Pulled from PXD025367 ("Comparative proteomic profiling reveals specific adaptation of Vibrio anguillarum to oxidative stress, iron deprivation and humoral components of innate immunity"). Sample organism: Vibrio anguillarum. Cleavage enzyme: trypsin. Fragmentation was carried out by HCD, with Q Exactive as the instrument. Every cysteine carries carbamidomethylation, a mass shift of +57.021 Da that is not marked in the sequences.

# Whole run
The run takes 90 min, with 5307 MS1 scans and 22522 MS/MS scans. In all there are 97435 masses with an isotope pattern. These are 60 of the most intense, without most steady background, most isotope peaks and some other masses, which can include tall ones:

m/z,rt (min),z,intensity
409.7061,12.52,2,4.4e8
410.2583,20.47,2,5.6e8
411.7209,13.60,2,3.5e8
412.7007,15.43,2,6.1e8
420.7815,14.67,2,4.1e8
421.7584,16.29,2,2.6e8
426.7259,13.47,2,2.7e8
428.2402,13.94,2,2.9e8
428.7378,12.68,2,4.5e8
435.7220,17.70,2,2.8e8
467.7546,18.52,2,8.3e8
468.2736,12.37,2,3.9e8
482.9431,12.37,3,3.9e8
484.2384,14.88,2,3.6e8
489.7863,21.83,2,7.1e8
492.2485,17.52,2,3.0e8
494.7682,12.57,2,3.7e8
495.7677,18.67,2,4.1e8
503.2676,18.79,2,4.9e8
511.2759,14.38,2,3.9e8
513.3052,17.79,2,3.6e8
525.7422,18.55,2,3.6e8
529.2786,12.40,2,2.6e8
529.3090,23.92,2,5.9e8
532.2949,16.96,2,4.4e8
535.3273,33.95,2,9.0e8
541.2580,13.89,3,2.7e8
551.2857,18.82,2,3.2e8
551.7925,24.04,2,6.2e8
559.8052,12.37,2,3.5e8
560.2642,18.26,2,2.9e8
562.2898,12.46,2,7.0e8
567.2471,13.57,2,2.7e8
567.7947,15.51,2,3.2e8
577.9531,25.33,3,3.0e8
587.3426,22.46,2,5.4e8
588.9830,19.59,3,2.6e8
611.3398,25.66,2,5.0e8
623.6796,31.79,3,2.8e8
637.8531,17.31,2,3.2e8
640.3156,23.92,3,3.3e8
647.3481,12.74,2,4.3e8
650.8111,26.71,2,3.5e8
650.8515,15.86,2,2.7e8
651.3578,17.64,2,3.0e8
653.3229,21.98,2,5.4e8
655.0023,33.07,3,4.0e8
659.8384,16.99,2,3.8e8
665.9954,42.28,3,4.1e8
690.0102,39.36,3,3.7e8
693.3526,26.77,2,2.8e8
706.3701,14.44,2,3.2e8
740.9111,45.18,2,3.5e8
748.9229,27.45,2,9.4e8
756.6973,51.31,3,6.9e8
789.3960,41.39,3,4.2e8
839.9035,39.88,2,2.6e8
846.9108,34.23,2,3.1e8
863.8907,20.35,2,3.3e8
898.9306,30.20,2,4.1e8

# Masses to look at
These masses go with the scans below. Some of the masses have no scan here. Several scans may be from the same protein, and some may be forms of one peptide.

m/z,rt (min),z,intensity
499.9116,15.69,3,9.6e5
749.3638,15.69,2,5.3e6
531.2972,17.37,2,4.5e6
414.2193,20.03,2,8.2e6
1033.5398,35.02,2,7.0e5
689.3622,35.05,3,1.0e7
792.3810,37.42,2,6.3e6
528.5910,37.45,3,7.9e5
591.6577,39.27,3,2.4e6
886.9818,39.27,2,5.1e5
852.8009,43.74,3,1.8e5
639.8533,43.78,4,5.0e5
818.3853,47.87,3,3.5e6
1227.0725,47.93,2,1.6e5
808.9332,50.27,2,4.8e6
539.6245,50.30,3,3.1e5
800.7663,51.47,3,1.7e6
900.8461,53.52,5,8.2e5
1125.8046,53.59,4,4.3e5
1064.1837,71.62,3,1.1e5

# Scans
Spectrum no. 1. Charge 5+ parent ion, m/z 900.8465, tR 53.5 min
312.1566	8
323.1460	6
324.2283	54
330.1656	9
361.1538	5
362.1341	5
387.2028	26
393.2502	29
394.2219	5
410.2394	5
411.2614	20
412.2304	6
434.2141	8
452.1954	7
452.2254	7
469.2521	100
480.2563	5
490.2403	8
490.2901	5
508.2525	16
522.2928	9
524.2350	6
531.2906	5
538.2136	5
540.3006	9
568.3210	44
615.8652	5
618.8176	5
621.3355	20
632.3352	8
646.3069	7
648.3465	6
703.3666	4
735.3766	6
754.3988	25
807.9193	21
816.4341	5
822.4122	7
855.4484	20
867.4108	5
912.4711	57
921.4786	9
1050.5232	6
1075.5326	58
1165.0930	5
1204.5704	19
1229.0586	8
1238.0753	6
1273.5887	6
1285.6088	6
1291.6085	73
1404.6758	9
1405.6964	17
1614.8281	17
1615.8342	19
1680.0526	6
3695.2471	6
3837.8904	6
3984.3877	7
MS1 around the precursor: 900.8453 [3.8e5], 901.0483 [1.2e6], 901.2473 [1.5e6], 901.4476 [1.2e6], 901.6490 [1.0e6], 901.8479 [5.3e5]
Interpretation: IWSPVSHLNSVLNSDELRDAYESCLPLLSEYGTWVGQHK (0.90)
Peaks accounted for: y3 = 412.23 | y4 = 469.25 | y5 = 568.32 | y6 = 754.40 | y7 = 855.45 | y8 = 912.47 | y9 = 1075.53 | y10 = 1204.57 | y11 = 1291.61 | y11^2 = 646.31 | y14 = 1614.83 | y14^2 = 807.92 | b3 = 387.20 | y3-18 = 394.22 | y4-17 = 452.23 | y11-18 = 1273.59 | internal LSE-18 = 312.16 | internal GQH = 323.15 | internal LPL = 324.23 | internal LSE = 330.17 | internal SCL = 361.15 | internal PLLS = 411.26 | internal PLLSE = 540.30 | internal PVSHLN = 648.35 | internal PLLSEY = 703.37 | y14 13C = 1615.83

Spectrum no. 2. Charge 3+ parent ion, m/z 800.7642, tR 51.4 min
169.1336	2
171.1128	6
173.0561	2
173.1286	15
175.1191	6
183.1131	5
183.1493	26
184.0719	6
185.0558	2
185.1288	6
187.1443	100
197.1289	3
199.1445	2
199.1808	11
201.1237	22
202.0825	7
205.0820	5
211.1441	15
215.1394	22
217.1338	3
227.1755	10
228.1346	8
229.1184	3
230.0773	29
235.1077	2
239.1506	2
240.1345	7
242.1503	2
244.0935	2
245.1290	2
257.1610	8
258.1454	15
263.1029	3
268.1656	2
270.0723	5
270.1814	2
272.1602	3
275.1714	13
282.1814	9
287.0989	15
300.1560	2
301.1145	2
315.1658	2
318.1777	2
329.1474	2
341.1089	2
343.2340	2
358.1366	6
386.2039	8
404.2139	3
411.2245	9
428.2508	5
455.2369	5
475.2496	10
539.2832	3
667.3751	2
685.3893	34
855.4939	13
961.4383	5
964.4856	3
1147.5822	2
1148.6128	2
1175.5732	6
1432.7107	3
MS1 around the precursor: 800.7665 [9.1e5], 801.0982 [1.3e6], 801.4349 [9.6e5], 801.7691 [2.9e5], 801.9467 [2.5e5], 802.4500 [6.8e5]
Interpretation: TINDALRDFELSGIGLPLAEQK (0.90)
Peaks accounted for: y2 = 275.17 | y3 = 404.21 | y4 = 475.25 | y6 = 685.39 | y8 = 855.49 | y8^2 = 428.25 | b2 = 215.14 | b10 = 1175.57 | b13 = 1432.71 | y2-18 = 257.16 | y2-17 = 258.15 | y3-18 = 386.20 | y6-18 = 667.38 | b2-18 = 197.13 | a2 = 187.14 | a10 = 1147.58 | internal GI = 171.11 | internal LS-28 = 173.13 | internal LS-18 = 183.11 | internal LP-28 = 183.15 | internal AL = 185.13 | internal LS = 201.12 | internal ND-28 = 202.08 | internal LP = 211.14 | internal IN = 228.13 | internal ND = 230.08 | internal DF-28 = 235.11 | internal DF = 263.10 | internal GLP = 268.17 | internal PLA = 282.18 | internal DAL = 300.16 | internal NDA = 301.11 | internal SGIG = 315.17 | internal AEQ = 329.15 | internal PLAE = 411.22 | internal PLAEQ = 539.28

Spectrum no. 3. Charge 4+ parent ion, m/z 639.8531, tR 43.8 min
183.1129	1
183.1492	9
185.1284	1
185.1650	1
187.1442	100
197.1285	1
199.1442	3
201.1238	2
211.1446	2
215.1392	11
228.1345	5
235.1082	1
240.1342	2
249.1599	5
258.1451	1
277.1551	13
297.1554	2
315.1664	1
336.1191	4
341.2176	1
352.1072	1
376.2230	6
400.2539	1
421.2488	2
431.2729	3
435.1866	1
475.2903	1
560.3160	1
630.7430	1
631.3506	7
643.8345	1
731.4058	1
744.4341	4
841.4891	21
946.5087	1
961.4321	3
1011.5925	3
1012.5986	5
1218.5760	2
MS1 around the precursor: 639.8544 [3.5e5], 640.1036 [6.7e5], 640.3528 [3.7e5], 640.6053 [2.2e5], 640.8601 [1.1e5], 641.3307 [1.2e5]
Against scan 2, this peptide measures about 156.11 Da heavier. The peaks in common include that scan's b2. Shifted by that mass: that scan's y2 to 431.27 (y3 here), y3 to 560.32 (y4 here), y4 to 631.35 (y5 here), y6 to 841.49 (y7 here), y8 to 1011.59 (y9 here).
Interpretation: TINDALRDFELSGIGLPLAEQKR (0.90)
Peaks accounted for: y3 = 431.27 | y4 = 560.32 | y5 = 631.35 | y6 = 744.43 | y7 = 841.49 | y7^2 = 421.25 | y9 = 1011.59 | b2 = 215.14 | b2-18 = 197.13 | a2 = 187.14 | internal LS-18 = 183.11 | internal LP-28 = 183.15 | internal AL = 185.13 | internal LS = 201.12 | internal LP = 211.14 | internal IN = 228.13 | internal LSG-18 = 240.13 | internal LSG = 258.15 | internal SGIG = 315.17 | internal GIGL = 341.22

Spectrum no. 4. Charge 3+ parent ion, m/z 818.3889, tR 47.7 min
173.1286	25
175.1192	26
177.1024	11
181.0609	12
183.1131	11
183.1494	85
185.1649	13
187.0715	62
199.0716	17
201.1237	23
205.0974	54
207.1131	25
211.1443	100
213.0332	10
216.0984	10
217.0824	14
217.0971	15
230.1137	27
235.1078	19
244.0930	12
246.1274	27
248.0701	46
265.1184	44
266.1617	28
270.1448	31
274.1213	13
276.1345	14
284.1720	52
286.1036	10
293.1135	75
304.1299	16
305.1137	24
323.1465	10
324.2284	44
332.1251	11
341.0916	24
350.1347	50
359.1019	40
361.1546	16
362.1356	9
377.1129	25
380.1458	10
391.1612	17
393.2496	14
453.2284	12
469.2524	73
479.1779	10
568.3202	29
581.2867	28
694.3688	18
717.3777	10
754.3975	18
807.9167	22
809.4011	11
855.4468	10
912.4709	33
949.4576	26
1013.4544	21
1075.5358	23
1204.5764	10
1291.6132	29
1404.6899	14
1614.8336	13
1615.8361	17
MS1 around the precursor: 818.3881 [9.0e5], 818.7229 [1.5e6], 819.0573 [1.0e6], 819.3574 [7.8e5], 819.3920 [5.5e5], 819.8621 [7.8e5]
Compared with scan 1, this peptide measures about 2047.05 Da lighter. Shared peaks include that scan's y6, y7, y8, y9, y10, y11, y14 and y14^2.
Interpretation: DAYESCLPLLSEYGTWVGQHK (0.99)
Peaks accounted for: y2 = 284.17 | y4 = 469.25 | y5 = 568.32 | y6 = 754.40 | y7 = 855.45 | y8 = 912.47 | y9 = 1075.54 | y10 = 1204.58 | y11 = 1291.61 | y12 = 1404.69 | y14 = 1614.83 | y14^2 = 807.92 | b2 = 187.07 | b3 = 350.13 | b4 = 479.18 | y2-18 = 266.16 | b3-18 = 332.13 | internal GQH = 323.15 | internal LPL = 324.23 | internal ESC-18 = 359.10 | internal SCL = 361.15 | internal YES-18 = 362.14 | internal ESC = 377.11 | internal YES = 380.15 | y14 13C = 1615.84
Probably co-isolated: FGADSFGM[Oxidation]DLGAFMR, charge 2, m/z 819.36; its peaks: y1 = 175.12 | b2 = 205.10 | b3 = 276.13 | b4 = 391.16 | y3 = 453.23 | y5 = 581.29 | y6 = 694.37 | y7 = 809.40 | y9 = 1013.45

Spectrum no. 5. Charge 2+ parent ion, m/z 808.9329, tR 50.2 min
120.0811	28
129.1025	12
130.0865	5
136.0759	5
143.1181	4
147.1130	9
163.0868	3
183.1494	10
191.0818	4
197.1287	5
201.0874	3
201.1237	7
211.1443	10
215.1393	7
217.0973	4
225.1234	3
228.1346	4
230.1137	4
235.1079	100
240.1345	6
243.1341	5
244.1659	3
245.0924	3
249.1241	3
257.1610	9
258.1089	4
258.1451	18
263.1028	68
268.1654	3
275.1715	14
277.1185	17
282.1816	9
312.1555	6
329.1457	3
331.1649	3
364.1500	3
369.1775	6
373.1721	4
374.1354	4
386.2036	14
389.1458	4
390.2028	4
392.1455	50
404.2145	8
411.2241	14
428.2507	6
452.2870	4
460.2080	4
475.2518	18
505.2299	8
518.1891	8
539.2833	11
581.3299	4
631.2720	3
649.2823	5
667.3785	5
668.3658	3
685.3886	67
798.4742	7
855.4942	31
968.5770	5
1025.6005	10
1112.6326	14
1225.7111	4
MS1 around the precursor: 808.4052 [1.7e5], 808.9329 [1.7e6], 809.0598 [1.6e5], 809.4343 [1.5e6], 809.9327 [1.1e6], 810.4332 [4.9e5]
Against scan 2, the neutral mass is about 783.42 Da lighter. Recurring here: scan 2's y2, y3, y4, y6, y8 and y8^2. Shifted by that mass: scan 2's b10 to 392.15 (b3 here), b13 to 649.28 (b6 here).
Interpretation: DFELSGIGLPLAEQK (0.99)
Peaks accounted for: y1 = 147.11 | y2 = 275.17 | y3 = 404.21 | y4 = 475.25 | y6 = 685.39 | y7 = 798.47 | y8 = 855.49 | y8^2 = 428.25 | y9 = 968.58 | y10 = 1025.60 | y11 = 1112.63 | y12 = 1225.71 | b2 = 263.10 | b3 = 392.15 | b4 = 505.23 | b6 = 649.28 | y1-18 = 129.10 | y1-17 = 130.09 | y2-18 = 257.16 | y2-17 = 258.15 | y3-18 = 386.20 | y6-18 = 667.38 | y6-17 = 668.37 | b2-18 = 245.09 | b3-18 = 374.14 | b6-18 = 631.27 | a2 = 235.11 | a3 = 364.15 | internal LP-28 = 183.15 | internal AE = 201.09 | internal LS = 201.12 | internal LP = 211.14 | internal EL-28 = 215.14 | internal EL-18 = 225.12 | internal GIG = 228.13 | internal EQ-28 = 230.11 | internal EL = 243.13 | internal FE-28 = 249.12 | internal EQ = 258.11 | internal GLP = 268.17 | internal FE = 277.12 | internal PLA = 282.18 | internal AEQ = 329.15 | internal FEL = 390.20 | internal PLAE = 411.22 | internal PLAEQ = 539.28 | imm(F) = 120.08

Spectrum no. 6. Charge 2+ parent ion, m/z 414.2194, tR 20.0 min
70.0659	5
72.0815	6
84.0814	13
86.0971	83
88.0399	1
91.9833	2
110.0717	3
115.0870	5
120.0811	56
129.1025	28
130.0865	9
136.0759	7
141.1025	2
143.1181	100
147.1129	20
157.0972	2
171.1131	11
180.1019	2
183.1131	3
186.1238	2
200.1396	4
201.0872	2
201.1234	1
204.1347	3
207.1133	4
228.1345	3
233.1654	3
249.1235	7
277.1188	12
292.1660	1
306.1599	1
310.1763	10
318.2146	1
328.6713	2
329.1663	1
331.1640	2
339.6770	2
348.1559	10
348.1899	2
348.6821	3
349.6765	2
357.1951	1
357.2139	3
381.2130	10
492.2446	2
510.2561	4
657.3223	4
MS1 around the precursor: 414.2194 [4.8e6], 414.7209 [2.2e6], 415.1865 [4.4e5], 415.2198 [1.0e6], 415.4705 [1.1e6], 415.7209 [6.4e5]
Interpretation: GLFEAYK (0.85)
Peaks accounted for: y1 = 147.11 | y2 = 310.18 | y3 = 381.21 | y4 = 510.26 | y5 = 657.32 | y5^2 = 329.17 | b2 = 171.11 | y1-18 = 129.10 | y1-17 = 130.09 | y2-18 = 292.17 | y4-18 = 492.24 | a2 = 143.12 | internal EA = 201.09 | internal FE-28 = 249.12 | internal FE = 277.12 | internal FEA = 348.16 | imm(K-17) = 84.08 | imm(L/I) = 86.10 | imm(F) = 120.08 | imm(Y) = 136.08

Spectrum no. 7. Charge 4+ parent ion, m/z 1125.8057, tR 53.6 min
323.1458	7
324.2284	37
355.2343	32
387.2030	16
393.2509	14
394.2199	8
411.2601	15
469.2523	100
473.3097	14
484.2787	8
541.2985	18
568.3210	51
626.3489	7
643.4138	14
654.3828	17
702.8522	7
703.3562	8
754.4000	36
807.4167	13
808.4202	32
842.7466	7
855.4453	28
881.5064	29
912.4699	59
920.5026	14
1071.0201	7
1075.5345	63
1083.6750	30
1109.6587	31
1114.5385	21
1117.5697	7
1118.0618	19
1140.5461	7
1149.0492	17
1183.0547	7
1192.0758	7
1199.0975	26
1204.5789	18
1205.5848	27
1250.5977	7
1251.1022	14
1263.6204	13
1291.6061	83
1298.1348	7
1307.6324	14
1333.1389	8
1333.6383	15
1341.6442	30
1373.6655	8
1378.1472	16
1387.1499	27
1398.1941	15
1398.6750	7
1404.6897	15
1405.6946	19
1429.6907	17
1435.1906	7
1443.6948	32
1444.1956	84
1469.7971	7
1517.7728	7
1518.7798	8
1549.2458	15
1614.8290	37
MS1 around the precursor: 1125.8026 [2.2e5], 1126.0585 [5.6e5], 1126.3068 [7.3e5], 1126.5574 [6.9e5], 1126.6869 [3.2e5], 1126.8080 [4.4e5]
The same neutral mass as scan 1, in a different charge state and at about the same time. Recurring here: that scan's y5, y6, y7, y8, y9, y10, y11 and y14.
Interpretation: IWSPVSHLNSVLNSDELRDAYESCLPLLSEYGTWVGQHK (0.90)
Peaks accounted for: y4 = 469.25 | y5 = 568.32 | y6 = 754.40 | y7 = 855.45 | y8 = 912.47 | y9 = 1075.53 | y10 = 1204.58 | y11 = 1291.61 | y12 = 1404.69 | y12^2 = 702.85 | y13 = 1517.77 | y14 = 1614.83 | b3 = 387.20 | b7 = 807.42 | b8 = 920.50 | b20^2 = 1117.57 | b21^2 = 1199.10 | b22^2 = 1263.62 | b22^3 = 842.75 | b24^2 = 1387.15 | b25^2 = 1443.69 | y3-18 = 394.22 | b23-18^2 = 1298.13 | b24-18^2 = 1378.15 | b25-17^2 = 1435.19 | internal GQH = 323.15 | internal LPL = 324.23 | internal PLLS = 411.26 | y12^2 13C = 703.36 | y10 13C = 1205.58 | y12 13C = 1405.69 | b25^2 13C = 1444.20 | y13 13C = 1518.78

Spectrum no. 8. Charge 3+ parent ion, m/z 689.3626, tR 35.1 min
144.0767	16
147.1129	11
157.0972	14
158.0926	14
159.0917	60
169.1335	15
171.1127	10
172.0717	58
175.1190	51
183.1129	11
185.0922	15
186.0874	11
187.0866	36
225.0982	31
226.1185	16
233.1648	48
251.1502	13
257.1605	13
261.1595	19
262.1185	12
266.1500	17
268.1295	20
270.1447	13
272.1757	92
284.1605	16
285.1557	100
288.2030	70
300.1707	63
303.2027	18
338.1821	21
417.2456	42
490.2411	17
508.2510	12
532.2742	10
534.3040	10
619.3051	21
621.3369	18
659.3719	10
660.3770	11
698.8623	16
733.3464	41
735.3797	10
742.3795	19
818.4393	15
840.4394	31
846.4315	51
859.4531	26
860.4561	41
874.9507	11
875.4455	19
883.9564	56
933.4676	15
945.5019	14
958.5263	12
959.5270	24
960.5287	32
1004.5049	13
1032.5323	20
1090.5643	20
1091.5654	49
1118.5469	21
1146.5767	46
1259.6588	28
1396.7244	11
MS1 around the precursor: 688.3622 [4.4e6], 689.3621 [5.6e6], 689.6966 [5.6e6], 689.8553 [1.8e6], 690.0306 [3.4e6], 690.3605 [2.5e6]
Interpretation: IWSPVSHLNSVLNSDELR (0.99)
Peaks accounted for: y1 = 175.12 | y2 = 288.20 | y3 = 417.25 | y4 = 532.27 | y5 = 619.31 | y6 = 733.35 | y7 = 846.43 | y8 = 945.50 | y9 = 1032.53 | y10 = 1146.58 | y11 = 1259.66 | y12 = 1396.72 | y12^2 = 698.86 | y13^2 = 742.38 | y15^2 = 840.44 | y16^2 = 883.96 | b2 = 300.17 | y1-17 = 158.09 | y9-17^2 = 508.25 | y16-18^2 = 874.95 | y16-17^2 = 875.45 | a2 = 272.18 | internal SP-28 = 157.10 | internal SP = 185.09 | internal SH = 225.10 | internal HL = 251.15 | internal SPV-18 = 266.15 | internal SPV = 284.16 | internal SHL = 338.18 | internal PVSHL = 534.30 | imm(W) = 159.09

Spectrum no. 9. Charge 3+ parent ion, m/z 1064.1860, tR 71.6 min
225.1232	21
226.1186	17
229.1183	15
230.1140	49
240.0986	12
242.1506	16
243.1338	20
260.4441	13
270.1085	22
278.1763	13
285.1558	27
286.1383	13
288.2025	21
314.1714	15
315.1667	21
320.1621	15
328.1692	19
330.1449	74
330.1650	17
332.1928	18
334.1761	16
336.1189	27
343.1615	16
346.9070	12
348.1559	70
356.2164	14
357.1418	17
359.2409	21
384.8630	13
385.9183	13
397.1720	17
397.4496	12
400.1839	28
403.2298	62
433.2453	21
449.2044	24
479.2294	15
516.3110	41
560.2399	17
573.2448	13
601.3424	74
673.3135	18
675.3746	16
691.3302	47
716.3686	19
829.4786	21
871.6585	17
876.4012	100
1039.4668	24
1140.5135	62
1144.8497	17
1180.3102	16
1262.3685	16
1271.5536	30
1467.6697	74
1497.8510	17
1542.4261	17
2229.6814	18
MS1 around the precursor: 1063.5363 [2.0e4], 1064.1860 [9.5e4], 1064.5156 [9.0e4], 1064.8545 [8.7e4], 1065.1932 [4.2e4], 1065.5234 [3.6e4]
Interpretation: ELDGYLLTLDIP[Oxidation]SYLPVMTYCDNQALR as its M+1 isotope (0.80) or ELDGYLLTLDIPSYLPVM[Oxidation]TYCDNQALR as its M+1 isotope (0.10)
Fragments explained for the leading candidate: y2 = 288.20 | y3 = 359.24 | y5 = 601.34 | y6 = 716.37 | y7 = 876.40 | y8 = 1039.47 | y9 = 1140.51 | y10 = 1271.55 | y12 = 1467.67 | b2 = 243.13 | b6 = 691.33 | b2-18 = 225.12 | b4-18 = 397.17 | b5-18 = 560.24 | b6-18 = 673.31 | a3 = 330.17 | internal LDG = 286.14 | internal IP[Oxidation]S = 314.17 | internal PVM = 328.17 | internal GYL = 334.18 | internal DGY = 336.12 | internal LDGY = 449.20

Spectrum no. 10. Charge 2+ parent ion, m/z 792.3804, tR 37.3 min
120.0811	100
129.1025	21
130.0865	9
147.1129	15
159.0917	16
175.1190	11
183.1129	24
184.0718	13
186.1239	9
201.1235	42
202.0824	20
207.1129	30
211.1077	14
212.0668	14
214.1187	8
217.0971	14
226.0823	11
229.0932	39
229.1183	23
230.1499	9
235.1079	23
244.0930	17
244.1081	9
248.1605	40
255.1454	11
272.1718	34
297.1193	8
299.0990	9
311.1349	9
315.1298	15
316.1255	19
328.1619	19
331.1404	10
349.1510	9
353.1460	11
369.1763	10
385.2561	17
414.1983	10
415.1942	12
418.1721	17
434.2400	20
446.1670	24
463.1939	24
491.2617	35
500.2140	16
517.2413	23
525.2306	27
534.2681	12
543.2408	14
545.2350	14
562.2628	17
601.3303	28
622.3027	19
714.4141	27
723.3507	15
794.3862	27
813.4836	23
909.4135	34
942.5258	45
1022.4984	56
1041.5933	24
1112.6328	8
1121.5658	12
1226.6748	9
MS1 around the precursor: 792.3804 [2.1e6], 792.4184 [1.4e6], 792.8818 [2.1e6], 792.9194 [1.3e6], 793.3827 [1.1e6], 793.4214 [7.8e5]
Interpretation: FSNNVLDATMGWTK (0.99)
Peaks accounted for: y1 = 147.11 | y2 = 248.16 | y3 = 434.24 | y4 = 491.26 | y5 = 622.30 | y6 = 723.35 | y7 = 794.39 | y8 = 909.41 | y9 = 1022.50 | y10 = 1121.57 | b2 = 235.11 | b3 = 349.15 | b4 = 463.19 | b5 = 562.26 | y1-18 = 129.10 | y1-17 = 130.09 | y2-18 = 230.15 | b2-18 = 217.10 | b3-18 = 331.14 | b4-17 = 446.17 | b5-17 = 545.24 | a2 = 207.11 | a5 = 534.27 | internal SN-18 = 184.07 | internal NV-28 = 186.12 | internal LD-28 = 201.12 | internal SN = 202.08 | internal NV = 214.12 | internal NN = 229.09 | internal LD = 229.12 | internal GW = 244.11 | internal SNN = 316.13 | internal NNV = 328.16 | internal SNNV = 415.19 | imm(F) = 120.08 | imm(W) = 159.09

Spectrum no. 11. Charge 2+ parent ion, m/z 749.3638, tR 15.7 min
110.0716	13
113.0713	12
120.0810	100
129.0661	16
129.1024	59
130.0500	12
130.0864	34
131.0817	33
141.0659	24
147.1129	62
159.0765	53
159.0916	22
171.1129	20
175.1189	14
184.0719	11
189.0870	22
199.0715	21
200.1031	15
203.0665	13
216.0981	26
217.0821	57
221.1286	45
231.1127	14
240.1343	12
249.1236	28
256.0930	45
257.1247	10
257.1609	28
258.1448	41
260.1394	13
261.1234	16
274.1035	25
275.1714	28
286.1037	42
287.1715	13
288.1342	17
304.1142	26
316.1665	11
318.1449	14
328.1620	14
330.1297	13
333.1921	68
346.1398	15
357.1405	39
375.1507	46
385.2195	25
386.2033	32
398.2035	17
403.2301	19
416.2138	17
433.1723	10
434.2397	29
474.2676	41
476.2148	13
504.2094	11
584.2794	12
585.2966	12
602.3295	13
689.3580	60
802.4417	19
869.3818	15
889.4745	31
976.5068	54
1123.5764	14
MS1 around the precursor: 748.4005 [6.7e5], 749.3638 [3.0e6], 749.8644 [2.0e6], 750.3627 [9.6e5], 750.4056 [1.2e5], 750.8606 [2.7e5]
Interpretation: ASDTFSSLSQAQQK (0.99)
Peaks accounted for: y1 = 147.11 | y2 = 275.17 | y3 = 403.23 | y4 = 474.27 | y5 = 602.33 | y6 = 689.36 | y7 = 802.44 | y8 = 889.47 | y9 = 976.51 | y10 = 1123.58 | b2 = 159.08 | b3 = 274.10 | b4 = 375.15 | y1-18 = 129.10 | y1-17 = 130.09 | y2-18 = 257.16 | y2-17 = 258.14 | y3-18 = 385.22 | y3-17 = 386.20 | y5-17 = 585.30 | b2-18 = 141.07 | b3-18 = 256.09 | b4-18 = 357.14 | b5-18 = 504.21 | a2 = 131.08 | internal DT-28 = 189.09 | internal DT-18 = 199.07 | internal QA = 200.10 | internal SD = 203.07 | internal SQ = 216.10 | internal DT = 217.08 | internal TF-28 = 221.13 | internal TF-18 = 231.11 | internal TF = 249.12 | internal QQ = 257.12 | internal SDT-18 = 286.10 | internal SDT = 304.11 | internal QAQ = 328.16 | internal SLSQ = 416.21 | imm(F) = 120.08

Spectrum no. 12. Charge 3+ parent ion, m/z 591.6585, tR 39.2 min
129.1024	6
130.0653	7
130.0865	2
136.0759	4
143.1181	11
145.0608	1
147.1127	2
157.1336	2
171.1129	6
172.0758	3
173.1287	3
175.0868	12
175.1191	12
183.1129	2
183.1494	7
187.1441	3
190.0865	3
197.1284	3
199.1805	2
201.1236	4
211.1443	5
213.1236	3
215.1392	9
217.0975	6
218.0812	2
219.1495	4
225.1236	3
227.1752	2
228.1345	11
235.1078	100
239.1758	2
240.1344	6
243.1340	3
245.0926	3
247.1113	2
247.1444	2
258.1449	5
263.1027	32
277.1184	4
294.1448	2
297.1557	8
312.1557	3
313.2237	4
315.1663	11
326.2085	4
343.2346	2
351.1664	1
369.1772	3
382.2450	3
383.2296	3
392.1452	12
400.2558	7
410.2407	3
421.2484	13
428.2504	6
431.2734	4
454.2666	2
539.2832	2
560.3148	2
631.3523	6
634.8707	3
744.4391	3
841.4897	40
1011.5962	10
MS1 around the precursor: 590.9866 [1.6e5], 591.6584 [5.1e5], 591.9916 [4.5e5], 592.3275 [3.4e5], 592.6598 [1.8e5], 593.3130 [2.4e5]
Compared with scan 5, the neutral mass is about 156.10 Da heavier. Recurring here: scan 5's b2 and b3. Shifted by that mass: scan 5's y2 to 431.27 (y3 here), y3 to 560.31 (y4 here), y4 to 631.35 (y5 here), y6 to 841.49 (y7 here), y8 to 1011.60 (y9 here).
Interpretation: DFELSGIGLPLAEQKR (0.99)
Peaks accounted for: y1 = 175.12 | y3 = 431.27 | y4 = 560.31 | y5 = 631.35 | y6 = 744.44 | y7 = 841.49 | y7^2 = 421.25 | y9 = 1011.60 | y12^2 = 634.87 | b2 = 263.10 | b3 = 392.15 | b2-18 = 245.09 | a2 = 235.11 | internal GI-28 = 143.12 | internal SG = 145.06 | internal GI = 171.11 | internal LS-28 = 173.13 | internal LS-18 = 183.11 | internal LP-28 = 183.15 | internal LS = 201.12 | internal LP = 211.14 | internal EL-28 = 215.14 | internal EL-18 = 225.12 | internal GIG = 228.13 | internal LSG-18 = 240.13 | internal EL = 243.13 | internal LSG = 258.14 | internal FE = 277.12 | internal SGIG = 315.17 | internal PLAEQ = 539.28

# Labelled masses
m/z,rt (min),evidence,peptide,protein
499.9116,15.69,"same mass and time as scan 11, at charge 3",ASDTFSSLSQAQQK,oligopeptidase A (A0AAW4B094)
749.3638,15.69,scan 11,ASDTFSSLSQAQQK,oligopeptidase A (A0AAW4B094)
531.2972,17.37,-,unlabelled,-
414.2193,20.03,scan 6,GLFEAYK,oligopeptidase A (A0AAW4B094)
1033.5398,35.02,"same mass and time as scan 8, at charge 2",IWSPVSHLNSVLNSDELR,oligopeptidase A (A0AAW4B094)
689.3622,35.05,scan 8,IWSPVSHLNSVLNSDELR,oligopeptidase A (A0AAW4B094)
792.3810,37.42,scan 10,FSNNVLDATMGWTK,oligopeptidase A (A0AAW4B094)
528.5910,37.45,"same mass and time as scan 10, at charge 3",FSNNVLDATMGWTK,oligopeptidase A (A0AAW4B094)
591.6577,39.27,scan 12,DFELSGIGLPLAEQKR,oligopeptidase A (A0AAW4B094)
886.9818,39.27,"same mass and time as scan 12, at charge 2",DFELSGIGLPLAEQKR,oligopeptidase A (A0AAW4B094)
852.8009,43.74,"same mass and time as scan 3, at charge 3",TINDALRDFELSGIGLPLAEQKR,oligopeptidase A (A0AAW4B094)
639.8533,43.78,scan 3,TINDALRDFELSGIGLPLAEQKR,oligopeptidase A (A0AAW4B094)
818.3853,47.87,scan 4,DAYESCLPLLSEYGTWVGQHK,oligopeptidase A (A0AAW4B094)
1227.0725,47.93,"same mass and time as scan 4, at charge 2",DAYESCLPLLSEYGTWVGQHK,oligopeptidase A (A0AAW4B094)
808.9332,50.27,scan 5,DFELSGIGLPLAEQK,oligopeptidase A (A0AAW4B094)
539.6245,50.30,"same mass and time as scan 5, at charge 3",DFELSGIGLPLAEQK,oligopeptidase A (A0AAW4B094)
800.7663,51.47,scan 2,TINDALRDFELSGIGLPLAEQK,oligopeptidase A (A0AAW4B094)
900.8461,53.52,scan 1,IWSPVSHLNSVLNSDELRDAYESCLPLLSEYGTWVGQHK,oligopeptidase A (A0AAW4B094)
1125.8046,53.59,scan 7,IWSPVSHLNSVLNSDELRDAYESCLPLLSEYGTWVGQHK,oligopeptidase A (A0AAW4B094)
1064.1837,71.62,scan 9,ELDGYLLTLDIP[Oxidation]SYLPVMTYCDNQALR as its M+1 isotope (site uncertain),oligopeptidase A (A0AAW4B094)

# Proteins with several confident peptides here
- Scans 1, 2, 3, 4, 5, 6, 7, 8, 9, 10, 11 and 12: 11 peptides of oligopeptidase A (EAY07_17180, A0AAW4B094). These scans cover residues 66-111, 115-151, 166-179 and 206-232 of its 680 residues.